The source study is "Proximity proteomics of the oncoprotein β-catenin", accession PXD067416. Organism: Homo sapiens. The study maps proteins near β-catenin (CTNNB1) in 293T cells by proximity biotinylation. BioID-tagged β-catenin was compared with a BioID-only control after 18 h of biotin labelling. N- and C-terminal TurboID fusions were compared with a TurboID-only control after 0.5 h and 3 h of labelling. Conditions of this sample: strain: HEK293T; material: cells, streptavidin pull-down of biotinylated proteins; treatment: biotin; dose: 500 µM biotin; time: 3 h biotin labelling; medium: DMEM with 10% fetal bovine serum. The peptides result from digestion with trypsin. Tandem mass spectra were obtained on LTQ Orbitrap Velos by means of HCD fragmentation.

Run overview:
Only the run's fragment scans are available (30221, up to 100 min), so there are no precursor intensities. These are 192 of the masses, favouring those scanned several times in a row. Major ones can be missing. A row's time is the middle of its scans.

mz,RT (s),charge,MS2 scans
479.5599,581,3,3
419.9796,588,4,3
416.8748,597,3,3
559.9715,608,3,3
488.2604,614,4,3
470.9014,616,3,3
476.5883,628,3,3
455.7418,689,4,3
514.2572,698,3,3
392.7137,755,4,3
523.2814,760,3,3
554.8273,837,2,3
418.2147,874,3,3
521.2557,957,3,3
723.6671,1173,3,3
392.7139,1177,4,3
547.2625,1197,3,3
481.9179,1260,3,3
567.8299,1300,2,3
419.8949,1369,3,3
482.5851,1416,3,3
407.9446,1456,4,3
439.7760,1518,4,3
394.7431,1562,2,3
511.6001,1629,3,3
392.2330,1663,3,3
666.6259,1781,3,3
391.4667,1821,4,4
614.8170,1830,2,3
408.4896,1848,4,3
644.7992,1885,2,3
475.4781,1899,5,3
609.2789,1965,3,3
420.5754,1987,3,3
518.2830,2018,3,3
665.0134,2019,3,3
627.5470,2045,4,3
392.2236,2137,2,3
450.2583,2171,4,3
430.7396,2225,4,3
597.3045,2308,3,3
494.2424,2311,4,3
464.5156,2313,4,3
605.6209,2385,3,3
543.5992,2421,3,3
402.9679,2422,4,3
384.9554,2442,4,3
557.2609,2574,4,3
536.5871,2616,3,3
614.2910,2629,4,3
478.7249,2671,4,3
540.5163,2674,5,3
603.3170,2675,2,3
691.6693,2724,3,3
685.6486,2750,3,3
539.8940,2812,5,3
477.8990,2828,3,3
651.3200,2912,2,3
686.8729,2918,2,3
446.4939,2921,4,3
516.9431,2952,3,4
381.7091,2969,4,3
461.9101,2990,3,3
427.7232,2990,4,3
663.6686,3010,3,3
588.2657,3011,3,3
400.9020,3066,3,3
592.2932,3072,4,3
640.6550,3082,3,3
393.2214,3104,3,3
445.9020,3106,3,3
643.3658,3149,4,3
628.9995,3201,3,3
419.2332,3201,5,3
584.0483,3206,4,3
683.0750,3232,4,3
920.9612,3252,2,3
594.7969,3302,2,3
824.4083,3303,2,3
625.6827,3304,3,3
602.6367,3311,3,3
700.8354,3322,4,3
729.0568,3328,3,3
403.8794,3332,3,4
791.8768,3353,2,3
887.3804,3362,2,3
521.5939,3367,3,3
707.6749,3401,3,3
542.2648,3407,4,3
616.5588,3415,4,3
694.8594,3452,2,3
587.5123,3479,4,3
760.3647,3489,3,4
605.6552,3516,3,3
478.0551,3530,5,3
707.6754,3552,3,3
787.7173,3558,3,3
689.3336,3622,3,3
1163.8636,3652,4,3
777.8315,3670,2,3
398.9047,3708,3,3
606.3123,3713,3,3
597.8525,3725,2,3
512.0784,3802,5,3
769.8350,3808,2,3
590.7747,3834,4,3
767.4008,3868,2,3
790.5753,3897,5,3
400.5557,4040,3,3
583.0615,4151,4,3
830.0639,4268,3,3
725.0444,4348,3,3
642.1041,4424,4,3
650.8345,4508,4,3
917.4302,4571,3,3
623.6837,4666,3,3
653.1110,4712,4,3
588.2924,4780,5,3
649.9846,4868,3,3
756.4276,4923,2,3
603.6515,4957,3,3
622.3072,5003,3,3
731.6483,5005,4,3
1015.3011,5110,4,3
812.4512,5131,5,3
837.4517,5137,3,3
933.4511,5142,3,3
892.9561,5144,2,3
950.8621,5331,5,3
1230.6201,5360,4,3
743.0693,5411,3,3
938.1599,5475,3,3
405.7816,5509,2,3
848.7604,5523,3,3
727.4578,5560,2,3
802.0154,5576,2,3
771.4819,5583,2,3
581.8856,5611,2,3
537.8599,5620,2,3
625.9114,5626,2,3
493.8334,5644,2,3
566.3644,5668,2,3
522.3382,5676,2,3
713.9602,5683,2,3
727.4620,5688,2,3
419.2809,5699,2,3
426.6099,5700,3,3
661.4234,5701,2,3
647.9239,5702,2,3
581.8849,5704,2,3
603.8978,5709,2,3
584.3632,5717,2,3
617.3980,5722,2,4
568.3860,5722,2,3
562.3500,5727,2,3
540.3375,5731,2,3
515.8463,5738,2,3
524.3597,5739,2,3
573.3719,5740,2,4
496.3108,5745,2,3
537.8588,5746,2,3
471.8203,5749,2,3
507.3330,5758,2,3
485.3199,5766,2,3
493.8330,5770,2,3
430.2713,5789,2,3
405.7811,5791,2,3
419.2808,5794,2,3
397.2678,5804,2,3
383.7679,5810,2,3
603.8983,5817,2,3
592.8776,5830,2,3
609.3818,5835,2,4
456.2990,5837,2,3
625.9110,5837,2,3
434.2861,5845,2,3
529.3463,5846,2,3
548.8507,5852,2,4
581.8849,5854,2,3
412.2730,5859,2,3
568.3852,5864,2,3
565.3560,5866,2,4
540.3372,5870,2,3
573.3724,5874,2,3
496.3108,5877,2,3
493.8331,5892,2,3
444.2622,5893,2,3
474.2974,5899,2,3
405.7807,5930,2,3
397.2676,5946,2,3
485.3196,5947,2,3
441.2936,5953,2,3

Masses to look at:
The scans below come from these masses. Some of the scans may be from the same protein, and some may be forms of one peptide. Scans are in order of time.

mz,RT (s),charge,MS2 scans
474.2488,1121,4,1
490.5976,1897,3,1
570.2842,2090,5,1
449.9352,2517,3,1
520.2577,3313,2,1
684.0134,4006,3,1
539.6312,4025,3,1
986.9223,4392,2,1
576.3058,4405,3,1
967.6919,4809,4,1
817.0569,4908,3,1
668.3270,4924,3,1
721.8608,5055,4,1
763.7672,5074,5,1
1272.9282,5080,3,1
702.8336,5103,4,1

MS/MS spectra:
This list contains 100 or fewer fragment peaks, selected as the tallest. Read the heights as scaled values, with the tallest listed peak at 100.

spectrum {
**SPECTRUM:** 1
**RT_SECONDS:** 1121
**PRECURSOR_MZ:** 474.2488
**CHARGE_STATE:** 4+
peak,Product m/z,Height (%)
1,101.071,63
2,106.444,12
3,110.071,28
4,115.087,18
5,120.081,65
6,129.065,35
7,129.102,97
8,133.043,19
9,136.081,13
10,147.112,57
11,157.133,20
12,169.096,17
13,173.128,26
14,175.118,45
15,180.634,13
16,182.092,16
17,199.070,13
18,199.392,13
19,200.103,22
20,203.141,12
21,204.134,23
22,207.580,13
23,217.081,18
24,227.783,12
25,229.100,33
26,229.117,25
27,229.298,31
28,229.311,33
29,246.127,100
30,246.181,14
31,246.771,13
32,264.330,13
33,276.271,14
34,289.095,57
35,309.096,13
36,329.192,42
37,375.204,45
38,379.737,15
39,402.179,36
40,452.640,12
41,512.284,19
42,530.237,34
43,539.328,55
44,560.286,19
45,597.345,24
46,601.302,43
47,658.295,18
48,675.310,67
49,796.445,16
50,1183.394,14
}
Peak annotations:
y(1): 147.112
y(2): 204.134
y(5): 597.345
y(7): 796.445
y(9) 2+: 512.284
b(2): 289.095
b(3): 402.179
b(4): 530.237
b(5): 658.295
y(1)-H2O: 129.102
a(1): 133.043
imm Q: 101.071
imm H: 110.071
Putative peptide: C[Carbamidomethyl]QLQQAAALNAQHKQGK (0.99)

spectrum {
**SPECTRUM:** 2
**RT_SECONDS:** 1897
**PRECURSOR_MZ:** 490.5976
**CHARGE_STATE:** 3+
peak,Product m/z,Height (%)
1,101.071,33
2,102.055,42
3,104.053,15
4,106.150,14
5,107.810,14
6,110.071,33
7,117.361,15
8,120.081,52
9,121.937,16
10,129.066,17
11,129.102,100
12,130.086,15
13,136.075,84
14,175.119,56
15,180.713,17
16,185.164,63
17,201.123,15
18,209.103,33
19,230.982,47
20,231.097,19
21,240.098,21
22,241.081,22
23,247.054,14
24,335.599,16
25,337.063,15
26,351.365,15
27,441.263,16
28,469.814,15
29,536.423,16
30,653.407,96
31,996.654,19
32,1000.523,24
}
Peak annotations: none made
Putative peptide: no peptide assigned

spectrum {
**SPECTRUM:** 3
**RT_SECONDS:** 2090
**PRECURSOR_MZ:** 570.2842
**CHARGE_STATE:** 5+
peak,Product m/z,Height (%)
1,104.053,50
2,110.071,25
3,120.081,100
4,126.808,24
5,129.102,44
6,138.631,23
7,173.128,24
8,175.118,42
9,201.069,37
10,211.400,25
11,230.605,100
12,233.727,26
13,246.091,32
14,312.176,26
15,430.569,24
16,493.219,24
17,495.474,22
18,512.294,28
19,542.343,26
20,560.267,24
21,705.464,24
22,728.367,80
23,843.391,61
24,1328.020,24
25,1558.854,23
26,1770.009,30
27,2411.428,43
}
Peak annotations:
y(1): 175.118
y(2): 312.176
y(4): 512.294
y(6): 728.367
y(7): 843.391
b(2): 246.091
imm M: 104.053
imm H: 110.071
Putative peptide: MNPGEKEPIHRGTTEVNIDSETVHR as its M+1 isotope (0.85); else something else (0.15)

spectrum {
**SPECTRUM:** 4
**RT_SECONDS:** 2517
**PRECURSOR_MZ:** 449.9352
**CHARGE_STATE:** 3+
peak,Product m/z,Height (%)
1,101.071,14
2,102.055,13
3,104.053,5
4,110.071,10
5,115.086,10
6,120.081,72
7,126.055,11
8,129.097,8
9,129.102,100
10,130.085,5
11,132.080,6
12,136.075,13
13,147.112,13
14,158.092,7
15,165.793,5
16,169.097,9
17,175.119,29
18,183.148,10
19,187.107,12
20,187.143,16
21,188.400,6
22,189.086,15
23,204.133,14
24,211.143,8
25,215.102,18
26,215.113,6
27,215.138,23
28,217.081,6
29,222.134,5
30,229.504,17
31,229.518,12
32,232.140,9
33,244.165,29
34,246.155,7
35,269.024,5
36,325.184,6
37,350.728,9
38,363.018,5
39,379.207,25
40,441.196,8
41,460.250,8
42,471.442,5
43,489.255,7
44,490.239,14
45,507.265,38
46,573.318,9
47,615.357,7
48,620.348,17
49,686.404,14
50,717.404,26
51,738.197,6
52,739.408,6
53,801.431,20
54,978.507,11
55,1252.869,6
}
Peak annotations:
y(1): 175.119
y(2): 232.140
y(3): 379.207
y(4): 507.265
y(5): 620.348
y(6): 717.404
y(8): 978.507
y(1)-NH3: 158.092
y(2)-NH3: 215.113
y(4)-H2O: 489.255
y(4)-NH3: 490.239
imm Q: 101.071
imm F: 120.081
Putative peptide: IKKNFPLQFGR (0.98)

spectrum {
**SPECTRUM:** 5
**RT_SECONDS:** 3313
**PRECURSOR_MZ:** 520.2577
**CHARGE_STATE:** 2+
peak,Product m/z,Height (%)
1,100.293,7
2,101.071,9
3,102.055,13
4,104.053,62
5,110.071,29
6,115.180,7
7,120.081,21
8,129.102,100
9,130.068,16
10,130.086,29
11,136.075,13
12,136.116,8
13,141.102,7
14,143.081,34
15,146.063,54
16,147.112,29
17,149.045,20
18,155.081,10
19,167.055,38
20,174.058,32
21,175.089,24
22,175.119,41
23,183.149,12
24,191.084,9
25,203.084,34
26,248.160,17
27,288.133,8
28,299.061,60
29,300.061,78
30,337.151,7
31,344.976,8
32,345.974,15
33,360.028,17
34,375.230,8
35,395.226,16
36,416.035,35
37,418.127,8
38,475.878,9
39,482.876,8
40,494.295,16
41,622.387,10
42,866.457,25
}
Peak annotations:
y(1): 147.112
y(2): 248.160
y(3): 395.226
y(4): 494.295
y(5): 622.387
y(7): 866.457
b(1): 174.058
b(3): 418.127
y(1)-H2O: 129.102
y(1)-NH3: 130.086
a(1): 146.063
imm E: 102.055
imm M: 104.053
imm F: 120.081
Putative peptide: [Acetyl]-MDEKVFTK (0.99)

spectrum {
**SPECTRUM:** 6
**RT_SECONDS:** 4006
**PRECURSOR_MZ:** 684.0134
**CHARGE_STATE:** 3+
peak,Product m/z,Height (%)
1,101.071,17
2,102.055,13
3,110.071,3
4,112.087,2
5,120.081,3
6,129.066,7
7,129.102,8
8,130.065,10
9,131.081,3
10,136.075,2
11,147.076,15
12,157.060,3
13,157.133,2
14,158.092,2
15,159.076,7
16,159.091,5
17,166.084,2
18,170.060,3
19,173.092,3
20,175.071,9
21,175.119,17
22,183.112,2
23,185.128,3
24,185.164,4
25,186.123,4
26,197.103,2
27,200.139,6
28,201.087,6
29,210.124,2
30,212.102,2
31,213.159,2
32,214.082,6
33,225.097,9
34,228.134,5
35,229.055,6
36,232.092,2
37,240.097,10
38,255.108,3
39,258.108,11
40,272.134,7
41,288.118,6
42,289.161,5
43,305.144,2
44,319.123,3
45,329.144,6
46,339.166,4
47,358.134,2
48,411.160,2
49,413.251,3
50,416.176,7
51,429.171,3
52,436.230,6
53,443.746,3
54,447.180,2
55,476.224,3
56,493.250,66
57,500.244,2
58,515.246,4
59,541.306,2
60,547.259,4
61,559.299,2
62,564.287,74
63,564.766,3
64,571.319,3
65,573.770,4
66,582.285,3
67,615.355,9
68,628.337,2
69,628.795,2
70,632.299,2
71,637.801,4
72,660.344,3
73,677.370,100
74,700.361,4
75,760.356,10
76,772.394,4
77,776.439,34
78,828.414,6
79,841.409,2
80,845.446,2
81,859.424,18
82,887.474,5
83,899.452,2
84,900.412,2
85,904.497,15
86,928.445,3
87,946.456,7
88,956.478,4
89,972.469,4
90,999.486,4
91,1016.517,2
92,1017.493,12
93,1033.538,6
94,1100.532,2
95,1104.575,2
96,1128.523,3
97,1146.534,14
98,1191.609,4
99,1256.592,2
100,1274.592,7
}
Peak annotations:
y(1): 175.119
y(2): 289.161
y(3): 436.230
y(4): 493.250
y(5): 564.287
y(6): 677.370
y(7): 776.439
y(8): 904.497
y(9): 1033.538
y(10): 1104.575
y(11): 1191.609
b(2): 175.071
b(3): 232.092
b(4): 319.123
b(6): 447.180
b(8): 632.299
b(10): 760.356
b(11): 859.424
b(12): 946.456
b(13): 1017.493
b(14): 1146.534
b(14) 2+: 573.770
b(15): 1274.592
b(15) 2+: 637.801
y(1)-NH3: 158.092
y(2)-NH3: 272.134
y(4)-NH3: 476.224
y(5)-NH3: 547.259
y(6)-NH3: 660.344
y(8)-NH3: 887.474
y(9)-NH3: 1016.517
b(2)-H2O: 157.060
b(3)-H2O: 214.082
b(5)-H2O: 358.134
b(6)-H2O: 429.171
b(11)-H2O: 841.409
b(12)-H2O: 928.445
b(13)-H2O: 999.486
b(13)-H2O 2+: 500.244
b(14)-H2O: 1128.523
b(14)-H2O 2+: 564.766
b(15)-H2O: 1256.592
b(15)-H2O 2+: 628.795
a(2): 147.076
internal GA: 129.066
internal SA-CO: 131.081
internal IA-CO: 157.133
internal SA: 159.076
internal AE-CO: 173.092
internal IA: 185.128
internal VI-CO: 185.164
internal GK: 186.123
internal QV-CO: 200.139
internal AE: 201.087
internal VI: 213.159
internal QV: 228.134
internal EQ-H2O: 240.097
internal EQ: 258.108
internal SAE: 288.118
internal AEQ: 329.144
internal SAEQ: 416.176
imm Q: 101.071
imm E: 102.055
imm R-NH3: 112.087
imm F: 120.081
Putative peptide: SSGSGAGKGAVSAEQVIAGFNR (0.99)

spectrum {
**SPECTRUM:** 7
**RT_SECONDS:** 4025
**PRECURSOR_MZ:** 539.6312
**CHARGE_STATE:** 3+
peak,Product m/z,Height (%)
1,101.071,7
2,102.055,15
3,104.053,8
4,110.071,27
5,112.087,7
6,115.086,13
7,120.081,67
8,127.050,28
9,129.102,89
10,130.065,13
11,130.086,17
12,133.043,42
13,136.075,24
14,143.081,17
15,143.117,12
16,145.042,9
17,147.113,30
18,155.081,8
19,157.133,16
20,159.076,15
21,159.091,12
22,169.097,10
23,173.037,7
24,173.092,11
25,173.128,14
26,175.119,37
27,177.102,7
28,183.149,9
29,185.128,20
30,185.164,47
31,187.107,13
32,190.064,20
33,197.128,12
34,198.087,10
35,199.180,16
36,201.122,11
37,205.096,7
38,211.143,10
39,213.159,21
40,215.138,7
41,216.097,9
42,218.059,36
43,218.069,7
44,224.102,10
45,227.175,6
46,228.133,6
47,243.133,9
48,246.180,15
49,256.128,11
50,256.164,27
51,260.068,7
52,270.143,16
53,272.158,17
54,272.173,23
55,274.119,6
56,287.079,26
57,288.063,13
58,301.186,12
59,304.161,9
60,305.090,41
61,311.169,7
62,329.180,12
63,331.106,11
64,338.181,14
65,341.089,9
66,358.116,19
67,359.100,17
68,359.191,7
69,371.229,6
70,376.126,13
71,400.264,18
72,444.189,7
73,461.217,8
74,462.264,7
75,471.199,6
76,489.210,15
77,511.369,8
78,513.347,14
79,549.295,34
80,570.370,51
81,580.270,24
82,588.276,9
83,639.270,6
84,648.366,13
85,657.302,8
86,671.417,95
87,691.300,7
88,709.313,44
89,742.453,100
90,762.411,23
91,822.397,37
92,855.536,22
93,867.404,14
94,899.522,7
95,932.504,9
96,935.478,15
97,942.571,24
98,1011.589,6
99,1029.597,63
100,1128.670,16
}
Peak annotations:
y(1): 175.119
y(2): 272.173
y(3): 400.264
y(4): 513.347
y(5): 570.370
y(6): 671.417
y(7): 742.453
y(8): 855.536
y(9): 942.571
y(10): 1029.597
y(11): 1128.670
b(2): 218.059
b(3): 305.090
b(4): 376.126
b(5): 489.210
b(6): 588.276
y(10)-H2O: 1011.589
b(3)-H2O: 287.079
b(4)-H2O: 358.116
b(5)-H2O: 471.199
b(7)-H2O: 657.302
a(1): 133.043
a(2): 190.064
a(5): 461.217
internal GSA-H2O: 198.087
internal GSA: 216.097
internal SAL: 272.158
internal GSAL: 329.180
internal SSLA: 359.191
internal SALV: 371.229
imm R-NH3: 112.087
Putative peptide: C[Carbamidomethyl]GSALVSSLATGLKPR (0.99)

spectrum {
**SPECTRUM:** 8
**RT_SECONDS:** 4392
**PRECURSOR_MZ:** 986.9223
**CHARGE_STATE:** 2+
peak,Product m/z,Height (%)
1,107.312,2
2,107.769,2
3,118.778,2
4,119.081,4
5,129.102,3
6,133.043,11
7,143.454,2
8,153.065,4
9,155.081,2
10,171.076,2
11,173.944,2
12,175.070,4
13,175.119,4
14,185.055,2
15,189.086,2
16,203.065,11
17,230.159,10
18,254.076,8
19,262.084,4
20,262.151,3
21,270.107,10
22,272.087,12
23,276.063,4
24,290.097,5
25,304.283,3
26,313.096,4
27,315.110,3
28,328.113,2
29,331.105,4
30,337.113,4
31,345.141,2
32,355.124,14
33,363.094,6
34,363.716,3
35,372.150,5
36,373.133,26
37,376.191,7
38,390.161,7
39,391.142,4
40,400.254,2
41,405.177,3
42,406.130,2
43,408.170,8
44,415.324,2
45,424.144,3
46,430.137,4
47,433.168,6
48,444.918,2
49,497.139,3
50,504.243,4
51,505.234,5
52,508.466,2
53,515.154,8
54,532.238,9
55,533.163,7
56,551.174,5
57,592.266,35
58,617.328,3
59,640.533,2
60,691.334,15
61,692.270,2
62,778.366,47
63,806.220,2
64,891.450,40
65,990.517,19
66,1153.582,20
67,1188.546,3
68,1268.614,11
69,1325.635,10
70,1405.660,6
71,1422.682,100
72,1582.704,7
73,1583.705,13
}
Peak annotations:
y(1): 175.119
y(2): 262.151
y(3): 376.191
y(4): 505.234
y(5): 592.266
y(6): 691.334
y(7): 778.366
y(8): 891.450
y(9): 990.517
y(10): 1153.582
y(11): 1268.614
y(12): 1325.635
y(13): 1422.682
y(14): 1582.704
b(2): 203.065
b(3): 290.097
b(4): 391.142
b(5): 551.174
y(13)-NH3: 1405.660
b(2)-H2O: 185.055
b(3)-H2O: 272.087
b(4)-H2O: 373.133
b(5)-H2O: 533.163
a(2): 175.070
internal PG: 155.081
internal ST-H2O: 171.076
internal ST: 189.086
internal TC[Carbamidomethyl]: 262.084
internal PGD: 270.107
internal C[Carbamidomethyl]PG: 315.110
internal C[Carbamidomethyl]PGD: 430.137
internal PGDY: 433.168
internal PGDYV: 532.238
imm C(cam): 133.043
y(14) 13C: 1583.705
Putative peptide: DSSTC[Carbamidomethyl]PGDYVLSVSENSR (0.90)

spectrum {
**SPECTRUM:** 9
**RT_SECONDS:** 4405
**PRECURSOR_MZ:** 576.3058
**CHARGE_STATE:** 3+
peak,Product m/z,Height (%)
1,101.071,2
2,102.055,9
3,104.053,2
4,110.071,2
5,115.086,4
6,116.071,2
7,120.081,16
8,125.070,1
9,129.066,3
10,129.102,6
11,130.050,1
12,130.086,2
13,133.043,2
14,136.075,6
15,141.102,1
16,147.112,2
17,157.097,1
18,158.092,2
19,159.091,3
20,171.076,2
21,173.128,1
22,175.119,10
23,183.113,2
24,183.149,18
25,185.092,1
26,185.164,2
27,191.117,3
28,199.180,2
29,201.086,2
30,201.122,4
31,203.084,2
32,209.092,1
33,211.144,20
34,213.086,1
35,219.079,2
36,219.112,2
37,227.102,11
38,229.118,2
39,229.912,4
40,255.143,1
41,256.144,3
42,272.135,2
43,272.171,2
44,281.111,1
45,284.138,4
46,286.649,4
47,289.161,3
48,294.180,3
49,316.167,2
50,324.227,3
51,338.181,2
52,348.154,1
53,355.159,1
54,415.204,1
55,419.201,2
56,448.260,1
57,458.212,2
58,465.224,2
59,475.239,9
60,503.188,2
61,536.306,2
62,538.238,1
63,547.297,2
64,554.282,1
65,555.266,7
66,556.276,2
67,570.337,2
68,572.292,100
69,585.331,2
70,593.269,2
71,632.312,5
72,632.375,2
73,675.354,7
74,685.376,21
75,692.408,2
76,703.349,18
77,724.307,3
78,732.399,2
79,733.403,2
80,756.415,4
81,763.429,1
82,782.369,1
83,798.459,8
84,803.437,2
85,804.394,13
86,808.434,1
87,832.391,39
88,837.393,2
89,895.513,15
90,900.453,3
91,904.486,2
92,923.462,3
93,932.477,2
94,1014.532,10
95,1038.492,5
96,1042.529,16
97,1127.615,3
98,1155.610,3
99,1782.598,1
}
Peak annotations:
y(1): 175.119
y(2): 289.161
y(3): 475.239
y(4): 572.292
y(4) 2+: 286.649
y(5): 685.376
y(6): 798.459
y(7): 895.513
y(7) 2+: 448.260
b(3): 419.201
b(6): 632.312
b(7): 703.349
b(8): 832.391
b(9) 2+: 465.224
b(10): 1042.529
b(11): 1155.610
y(1)-NH3: 158.092
y(2)-NH3: 272.135
y(4)-H2O: 554.282
y(4)-NH3: 555.266
b(4)-H2O: 458.212
a(7): 675.354
a(8): 804.394
a(10): 1014.532
a(11): 1127.615
internal GA-CO: 101.071
internal GA: 129.066
internal GV-CO: 129.102
internal GV: 157.097
internal PL-CO: 183.149
internal AE: 201.086
internal EP-H2O: 209.092
internal PL: 211.144
internal EP: 227.102
internal PW-CO: 256.144
internal PW: 284.138
internal PLL: 324.227
internal GAEP: 355.159
imm E: 102.055
imm F: 120.081
imm W: 159.091
Putative peptide: FDRGVGAEPLLPWNR (0.99)

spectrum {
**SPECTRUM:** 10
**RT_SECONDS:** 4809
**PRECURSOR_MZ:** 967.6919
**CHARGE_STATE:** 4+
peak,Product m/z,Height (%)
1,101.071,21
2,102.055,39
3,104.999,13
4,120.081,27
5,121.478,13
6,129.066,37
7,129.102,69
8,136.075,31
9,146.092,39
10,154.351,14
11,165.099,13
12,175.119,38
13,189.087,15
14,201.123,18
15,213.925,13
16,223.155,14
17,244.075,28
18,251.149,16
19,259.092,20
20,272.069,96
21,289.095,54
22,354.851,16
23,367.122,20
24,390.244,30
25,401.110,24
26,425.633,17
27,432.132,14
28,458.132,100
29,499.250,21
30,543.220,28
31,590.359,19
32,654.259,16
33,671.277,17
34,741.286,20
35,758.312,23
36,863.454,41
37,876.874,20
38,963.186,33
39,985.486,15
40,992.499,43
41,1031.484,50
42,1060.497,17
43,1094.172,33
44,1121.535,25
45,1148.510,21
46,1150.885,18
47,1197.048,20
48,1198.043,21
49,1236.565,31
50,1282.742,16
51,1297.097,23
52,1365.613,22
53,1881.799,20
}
Peak annotations:
y(1): 175.119
y(3): 390.244
y(5): 590.359
y(8): 863.454
y(9): 992.499
y(10): 1121.535
y(11): 1236.565
y(12): 1365.613
y(15) 2+: 876.874
y(16): 1881.799
y(21) 2+: 1197.048
y(23) 2+: 1297.097
b(2): 289.095
b(2)-NH3: 272.069
b(3)-NH3: 401.110
b(4)-NH3: 458.132
b(6)-H2O: 671.277
b(7)-H2O: 758.312
a(1): 101.071
p-NH3 4+: 963.186
internal TS: 189.087
internal SI: 201.123
internal EE: 259.092
internal PEGSK: 499.250
imm E: 102.055
Putative peptide: QC[Carbamidomethyl]EGITSPEGSKSIVEGIIEEEEEDEEGSESISKR as its M+1 isotope (0.90)

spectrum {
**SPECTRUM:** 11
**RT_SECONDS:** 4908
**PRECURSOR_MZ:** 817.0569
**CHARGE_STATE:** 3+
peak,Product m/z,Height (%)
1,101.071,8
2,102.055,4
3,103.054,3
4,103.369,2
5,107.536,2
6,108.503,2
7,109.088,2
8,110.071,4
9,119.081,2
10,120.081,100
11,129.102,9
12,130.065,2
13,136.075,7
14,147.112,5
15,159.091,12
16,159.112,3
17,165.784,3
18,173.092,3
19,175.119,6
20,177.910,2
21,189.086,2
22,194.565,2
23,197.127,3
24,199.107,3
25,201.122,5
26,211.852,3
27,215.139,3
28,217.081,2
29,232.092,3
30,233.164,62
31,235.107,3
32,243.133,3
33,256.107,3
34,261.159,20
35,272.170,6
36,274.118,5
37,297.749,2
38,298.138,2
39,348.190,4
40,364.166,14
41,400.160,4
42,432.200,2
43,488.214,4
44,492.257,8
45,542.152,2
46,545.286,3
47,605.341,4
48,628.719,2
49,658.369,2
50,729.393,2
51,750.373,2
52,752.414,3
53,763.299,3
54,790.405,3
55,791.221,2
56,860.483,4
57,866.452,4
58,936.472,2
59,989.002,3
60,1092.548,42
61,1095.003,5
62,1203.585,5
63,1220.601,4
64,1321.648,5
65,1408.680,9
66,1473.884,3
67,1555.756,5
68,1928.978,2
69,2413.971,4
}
Peak annotations:
y(1): 147.112
y(3): 364.166
y(4): 492.257
y(5): 605.341
y(6): 752.414
y(7): 866.452
y(9): 1092.548
y(10): 1220.601
y(11): 1321.648
y(12): 1408.680
y(13): 1555.756
y(19) 2+: 1095.003
b(2): 261.159
b(3): 348.190
y(1)-H2O: 129.102
y(10)-NH3: 1203.585
a(2): 233.164
internal ST: 189.086
internal LS: 201.122
internal SE: 217.081
internal SGS: 232.092
internal FS: 235.107
internal SW-H2O: 256.107
internal SW: 274.118
internal PENF: 488.214
internal PENFLK: 729.393
imm Q: 101.071
imm E: 102.055
imm F: 120.081
imm W: 159.091
Putative peptide: FLSGSWSEFSTQPENFLKGC[Carbamidomethyl]K (0.99)

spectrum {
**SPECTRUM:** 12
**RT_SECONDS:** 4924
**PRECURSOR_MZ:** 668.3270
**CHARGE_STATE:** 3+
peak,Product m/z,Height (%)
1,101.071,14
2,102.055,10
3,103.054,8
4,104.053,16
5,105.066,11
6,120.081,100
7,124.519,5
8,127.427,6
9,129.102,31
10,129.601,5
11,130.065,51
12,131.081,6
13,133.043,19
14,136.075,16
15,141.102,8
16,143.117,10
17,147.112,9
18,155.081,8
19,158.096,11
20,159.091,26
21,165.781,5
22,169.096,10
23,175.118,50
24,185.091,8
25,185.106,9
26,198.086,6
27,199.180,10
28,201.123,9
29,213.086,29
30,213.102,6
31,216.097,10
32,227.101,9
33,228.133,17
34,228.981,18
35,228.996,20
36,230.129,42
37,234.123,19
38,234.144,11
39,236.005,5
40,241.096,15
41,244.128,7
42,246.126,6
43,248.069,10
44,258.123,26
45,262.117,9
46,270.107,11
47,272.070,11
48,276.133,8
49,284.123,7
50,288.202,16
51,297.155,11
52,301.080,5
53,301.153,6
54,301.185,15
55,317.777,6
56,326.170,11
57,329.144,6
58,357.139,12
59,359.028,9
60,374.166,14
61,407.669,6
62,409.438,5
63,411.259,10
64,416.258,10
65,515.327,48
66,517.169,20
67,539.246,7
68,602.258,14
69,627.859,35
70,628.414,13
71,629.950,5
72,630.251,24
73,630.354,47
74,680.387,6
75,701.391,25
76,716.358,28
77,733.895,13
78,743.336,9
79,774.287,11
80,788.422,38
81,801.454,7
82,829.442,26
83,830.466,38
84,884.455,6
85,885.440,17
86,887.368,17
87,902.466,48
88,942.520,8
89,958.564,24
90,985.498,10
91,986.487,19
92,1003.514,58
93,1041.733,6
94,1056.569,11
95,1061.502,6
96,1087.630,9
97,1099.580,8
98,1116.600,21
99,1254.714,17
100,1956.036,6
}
Peak annotations:
y(1): 175.118
y(2): 288.202
y(4): 515.327
y(5): 630.354
y(6): 701.391
y(7): 788.422
y(8): 902.466
y(9): 1003.514
y(10): 1116.600
b(2): 258.123
b(7): 774.287
b(8): 887.368
y(8)-H2O: 884.455
y(8)-NH3: 885.440
y(9)-H2O: 985.498
y(9)-NH3: 986.487
y(10)-NH3: 1099.580
a(2): 230.129
internal PDG: 270.107
internal APD: 284.123
internal PDGS: 357.139
internal TNSA: 374.166
internal PDGSC[Carbamidomethyl]: 517.169
internal PDGSC[Carbamidomethyl]I: 630.251
imm C(cam): 133.043
imm W: 159.091
Putative peptide: WAPDGSC[Carbamidomethyl]ILTNSADNILR (0.99)

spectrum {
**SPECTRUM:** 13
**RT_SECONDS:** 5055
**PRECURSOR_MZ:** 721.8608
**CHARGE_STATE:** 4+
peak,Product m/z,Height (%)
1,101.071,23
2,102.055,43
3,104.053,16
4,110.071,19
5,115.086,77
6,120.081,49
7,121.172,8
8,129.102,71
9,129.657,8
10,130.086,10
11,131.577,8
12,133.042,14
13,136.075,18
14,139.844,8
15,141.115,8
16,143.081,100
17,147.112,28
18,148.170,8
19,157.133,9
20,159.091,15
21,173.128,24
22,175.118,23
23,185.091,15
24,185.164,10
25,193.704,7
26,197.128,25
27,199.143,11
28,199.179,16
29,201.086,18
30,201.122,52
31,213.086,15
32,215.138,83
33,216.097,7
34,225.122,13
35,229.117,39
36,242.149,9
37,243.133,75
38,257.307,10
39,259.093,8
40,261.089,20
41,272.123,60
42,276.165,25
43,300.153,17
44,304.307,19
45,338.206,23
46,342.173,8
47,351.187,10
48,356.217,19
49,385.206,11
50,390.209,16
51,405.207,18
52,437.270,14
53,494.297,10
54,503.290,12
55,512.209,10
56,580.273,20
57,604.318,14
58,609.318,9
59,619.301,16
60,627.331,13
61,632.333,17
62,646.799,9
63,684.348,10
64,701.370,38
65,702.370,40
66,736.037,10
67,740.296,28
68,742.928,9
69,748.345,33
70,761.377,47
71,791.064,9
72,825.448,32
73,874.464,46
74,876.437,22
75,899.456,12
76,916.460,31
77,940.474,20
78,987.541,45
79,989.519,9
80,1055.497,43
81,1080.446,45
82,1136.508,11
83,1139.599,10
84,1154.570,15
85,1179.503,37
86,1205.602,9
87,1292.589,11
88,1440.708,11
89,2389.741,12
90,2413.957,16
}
Peak annotations:
y(1): 175.118
y(2): 276.165
y(3): 405.207
y(5): 619.301
y(6): 748.345
y(7): 876.437
y(8): 989.519
y(10): 1205.602
y(20) 3+: 791.064
b(2): 143.081
b(3): 272.123
b(4): 385.206
a(2): 115.086
imm E: 102.055
imm M: 104.053
imm H: 110.071
Putative peptide: AAELEMELNEHSLVIDTLKEVDETR (0.99)

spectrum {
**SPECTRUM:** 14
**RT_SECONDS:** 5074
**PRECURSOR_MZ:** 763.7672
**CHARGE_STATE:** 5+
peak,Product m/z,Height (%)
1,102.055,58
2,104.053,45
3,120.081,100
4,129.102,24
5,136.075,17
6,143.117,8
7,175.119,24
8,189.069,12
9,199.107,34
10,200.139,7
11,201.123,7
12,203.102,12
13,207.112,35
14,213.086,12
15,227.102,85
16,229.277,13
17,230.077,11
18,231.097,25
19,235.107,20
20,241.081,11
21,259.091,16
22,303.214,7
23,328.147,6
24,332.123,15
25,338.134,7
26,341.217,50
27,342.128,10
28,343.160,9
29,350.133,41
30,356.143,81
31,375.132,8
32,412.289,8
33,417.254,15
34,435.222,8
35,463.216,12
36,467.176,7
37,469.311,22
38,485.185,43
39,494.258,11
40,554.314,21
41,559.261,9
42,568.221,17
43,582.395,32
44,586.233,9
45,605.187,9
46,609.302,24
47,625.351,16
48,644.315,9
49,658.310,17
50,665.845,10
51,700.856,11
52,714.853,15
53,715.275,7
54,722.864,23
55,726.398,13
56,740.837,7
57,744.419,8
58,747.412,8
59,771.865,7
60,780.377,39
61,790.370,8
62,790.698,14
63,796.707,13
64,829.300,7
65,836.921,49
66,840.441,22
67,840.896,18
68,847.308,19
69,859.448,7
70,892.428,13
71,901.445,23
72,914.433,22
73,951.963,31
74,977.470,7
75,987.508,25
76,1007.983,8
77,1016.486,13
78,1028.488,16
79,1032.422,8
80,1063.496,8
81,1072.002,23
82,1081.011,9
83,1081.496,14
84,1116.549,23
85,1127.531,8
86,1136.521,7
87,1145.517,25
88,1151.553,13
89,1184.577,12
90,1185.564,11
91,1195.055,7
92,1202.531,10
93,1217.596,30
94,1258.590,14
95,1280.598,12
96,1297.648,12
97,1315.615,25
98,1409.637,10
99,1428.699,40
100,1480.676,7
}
Peak annotations:
y(1): 175.119
y(2): 303.214
y(3): 417.254
y(4): 554.314
y(5): 625.351
y(6): 726.398
y(7): 840.441
y(8): 987.508
y(8) 2+: 494.258
y(9): 1116.549
y(10): 1217.596
y(10) 2+: 609.302
y(11) 2+: 665.845
y(12) 2+: 722.864
y(13) 2+: 780.377
y(14) 2+: 836.921
y(15) 2+: 901.445
y(16) 2+: 951.963
y(17) 2+: 1016.486
y(18) 2+: 1081.011
b(2): 189.069
b(4): 375.132
b(6): 605.187
b(8): 847.308
b(10): 1032.422
b(11): 1145.517
b(12): 1258.590
b(13): 1315.615
b(13) 2+: 658.310
b(14): 1428.699
b(14) 2+: 714.853
b(17) 2+: 892.428
y(13)-NH3 2+: 771.865
y(17)-NH3 2+: 1007.983
y(19)-H2O 2+: 1136.521
b(8)-H2O: 829.300
internal PE-CO: 199.107
internal ET-CO: 203.102
internal ET-H2O: 213.086
internal PE: 227.102
internal DN: 230.077
internal ET: 231.097
internal EE-H2O: 241.081
internal EE: 259.091
internal PEE-H2O: 338.134
internal LDN: 343.160
internal PEE: 356.143
internal LKGL: 412.289
internal PEEE: 485.185
internal PEEET: 586.233
internal PEEETE: 715.275
imm E: 102.055
imm M: 104.053
imm F: 120.081
Putative peptide: MGGEDDELKGLLGLPEEETELDNLTEFNTAHNKR (0.99)
Further peaks fit a co-eluting peptide: FSDLFSLAEEYEDSSTKPPK (3+, m/z 764.03): b(2) 235.107, y(3) 341.217, b(3) 350.133, b(4) 463.216, y(4) 469.311, y(7) 744.419, y(8) 859.448, y(10) 1151.553, y(11) 1280.598, y(12) 1409.637, y(13) 1480.676

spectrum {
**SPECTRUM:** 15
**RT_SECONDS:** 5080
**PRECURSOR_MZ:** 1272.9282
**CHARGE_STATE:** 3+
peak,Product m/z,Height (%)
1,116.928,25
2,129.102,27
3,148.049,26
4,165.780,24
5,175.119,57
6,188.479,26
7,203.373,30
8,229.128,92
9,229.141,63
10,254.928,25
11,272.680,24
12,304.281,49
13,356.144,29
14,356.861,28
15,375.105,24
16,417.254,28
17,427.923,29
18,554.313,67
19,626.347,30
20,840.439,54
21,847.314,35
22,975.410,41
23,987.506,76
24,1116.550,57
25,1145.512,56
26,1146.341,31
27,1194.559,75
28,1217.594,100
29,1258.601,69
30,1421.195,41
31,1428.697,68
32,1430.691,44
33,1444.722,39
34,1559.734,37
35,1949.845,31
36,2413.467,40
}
Peak annotations:
y(1): 175.119
y(3): 417.254
y(4): 554.313
y(7): 840.439
y(8): 987.506
y(9): 1116.550
y(10): 1217.594
y(20) 2+: 1194.559
y(25) 2+: 1421.195
b(8): 847.314
b(9): 975.410
b(11): 1145.512
b(12): 1258.601
b(14): 1428.697
internal PEE: 356.144
Putative peptide: MGGEDDELKGLLGLPEEETELDN[Deamidated]LTEFNTAHNKR as its M+1 isotope (0.80); else MGGEDDELKGLLGLPEEETELDNLTEFNTAHNKR as its M+2 isotope (0.05)
A deamidated peptide is hard to tell from a heavier isotope of the unmodified one.

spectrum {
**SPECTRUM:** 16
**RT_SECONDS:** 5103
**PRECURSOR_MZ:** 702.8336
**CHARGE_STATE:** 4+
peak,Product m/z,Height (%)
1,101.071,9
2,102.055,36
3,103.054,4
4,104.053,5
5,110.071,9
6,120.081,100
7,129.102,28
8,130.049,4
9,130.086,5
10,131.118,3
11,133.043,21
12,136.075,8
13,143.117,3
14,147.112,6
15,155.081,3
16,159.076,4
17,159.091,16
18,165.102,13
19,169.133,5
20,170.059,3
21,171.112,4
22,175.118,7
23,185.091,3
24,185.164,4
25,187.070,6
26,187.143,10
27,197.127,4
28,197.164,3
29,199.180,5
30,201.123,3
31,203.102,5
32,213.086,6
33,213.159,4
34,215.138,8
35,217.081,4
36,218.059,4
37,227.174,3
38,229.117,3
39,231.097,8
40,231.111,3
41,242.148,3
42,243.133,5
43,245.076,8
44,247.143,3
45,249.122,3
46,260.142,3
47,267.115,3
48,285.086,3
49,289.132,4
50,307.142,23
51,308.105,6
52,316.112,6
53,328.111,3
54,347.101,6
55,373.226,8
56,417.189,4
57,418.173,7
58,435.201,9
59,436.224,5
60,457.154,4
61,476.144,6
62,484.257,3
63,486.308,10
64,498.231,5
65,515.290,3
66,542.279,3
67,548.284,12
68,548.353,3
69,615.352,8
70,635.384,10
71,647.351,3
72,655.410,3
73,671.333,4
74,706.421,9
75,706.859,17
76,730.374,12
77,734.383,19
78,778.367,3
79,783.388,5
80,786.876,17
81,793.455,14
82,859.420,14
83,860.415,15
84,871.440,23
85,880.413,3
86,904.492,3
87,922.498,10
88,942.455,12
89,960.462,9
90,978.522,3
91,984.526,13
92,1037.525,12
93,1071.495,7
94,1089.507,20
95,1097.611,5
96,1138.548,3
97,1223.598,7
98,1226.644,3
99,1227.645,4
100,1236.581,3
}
Peak annotations:
y(1): 147.112
y(2): 307.142
y(3): 435.201
y(4): 548.284
y(5): 647.351
y(6): 734.383
y(7): 871.440
y(7) 2+: 436.224
y(8): 984.526
y(9): 1097.611
y(10): 1226.644
y(12) 2+: 706.859
y(13) 2+: 786.876
y(14) 2+: 860.415
b(2): 260.142
b(3): 373.226
b(4): 486.308
b(5): 615.352
b(6): 730.374
b(7): 859.420
b(8): 960.462
b(9): 1089.507
b(10): 1236.581
y(1)-H2O: 129.102
y(1)-NH3: 130.086
y(2)-H2O: 289.132
y(3)-H2O: 417.189
y(3)-NH3: 418.173
y(8)-NH3 2+: 484.257
y(13)-NH3 2+: 778.367
b(8)-H2O: 942.455
b(9)-H2O: 1071.495
internal GE-CO: 159.076
internal VL-CO: 185.164
internal GE: 187.070
internal II-CO: 199.180
internal ET-CO: 203.102
internal ET-H2O: 213.086
internal VL: 213.159
internal ED-CO: 217.081
internal C[Carbamidomethyl]G: 218.059
internal II: 227.174
internal ET: 231.097
internal LQ: 242.148
internal IE: 243.133
internal ED: 245.076
internal FC[Carbamidomethyl]: 308.105
internal GEE: 316.112
internal C[Carbamidomethyl]GE: 347.101
internal C[Carbamidomethyl]GEE: 476.144
imm Q: 101.071
imm E: 102.055
imm M: 104.053
imm H: 110.071
imm F: 120.081
imm C(cam): 133.043
y(10) 13C: 1227.645
Putative peptide: KMIIEDETEFC[Carbamidomethyl]GEELLHSVLQC[Carbamidomethyl]K (0.99)
Further peaks fit a co-eluting peptide: TISQTSAPVWDESASFLIR (3+, m/z 703.36): y(1) 175.118, b(2) 215.138, y(4) 548.353, y(5) 635.384, y(6) 706.421, y(7) 793.455, y(8) 922.498, y(9) 1037.525, y(10) 1223.598

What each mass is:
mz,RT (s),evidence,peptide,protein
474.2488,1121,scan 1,C[Carbamidomethyl]QLQQAAALNAQHKQGK,ESS2
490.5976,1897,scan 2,unknown,-
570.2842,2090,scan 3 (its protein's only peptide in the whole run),MNPGEKEPIHRGTTEVNIDSETVHR as its M+1 isotope,BOD1L1 (rests on one peptide)
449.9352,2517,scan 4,IKKNFPLQFGR,CWF19L1
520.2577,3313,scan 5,[Acetyl]-MDEKVFTK,PPP2CA
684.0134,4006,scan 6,SSGSGAGKGAVSAEQVIAGFNR,PFDN2
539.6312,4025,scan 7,C[Carbamidomethyl]GSALVSSLATGLKPR,CWF19L1
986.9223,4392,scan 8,DSSTC[Carbamidomethyl]PGDYVLSVSENSR,CRKL
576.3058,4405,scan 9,FDRGVGAEPLLPWNR,XRN2
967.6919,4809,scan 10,QC[Carbamidomethyl]EGITSPEGSKSIVEGIIEEEEEDEEGSESISKR as its M+1 isotope,PPME1
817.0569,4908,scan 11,FLSGSWSEFSTQPENFLKGC[Carbamidomethyl]K,WRAP53
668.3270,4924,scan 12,WAPDGSC[Carbamidomethyl]ILTNSADNILR,WRAP53
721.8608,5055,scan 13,AAELEMELNEHSLVIDTLKEVDETR,PFDN2
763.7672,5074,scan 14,MGGEDDELKGLLGLPEEETELDNLTEFNTAHNKR,PPP1R8
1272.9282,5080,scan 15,MGGEDDELKGLLGLPEEETELDN[Deamidated]LTEFNTAHNKR as its M+1 isotope (uncertain),PPP1R8
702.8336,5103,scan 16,KMIIEDETEFC[Carbamidomethyl]GEELLHSVLQC[Carbamidomethyl]K,CMTR1

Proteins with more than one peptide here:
- Scans 4 and 7: 2 peptides of CWF19-like protein 1 (CWF19L1, Q69YN2). These scans cover residues 176-191 and 481-491 of its 538 residues.
- Scans 6 and 13: 2 peptides of Prefoldin subunit 2 (PFDN2, Q9UHV9). These scans cover residues 11-32 and 44-68 of its 154 residues.
- Scans 11 and 12: 2 peptides of Telomerase Cajal body protein 1 (WRAP53, Q9BUR4). These scans cover residues 156-194 of its 548 residues.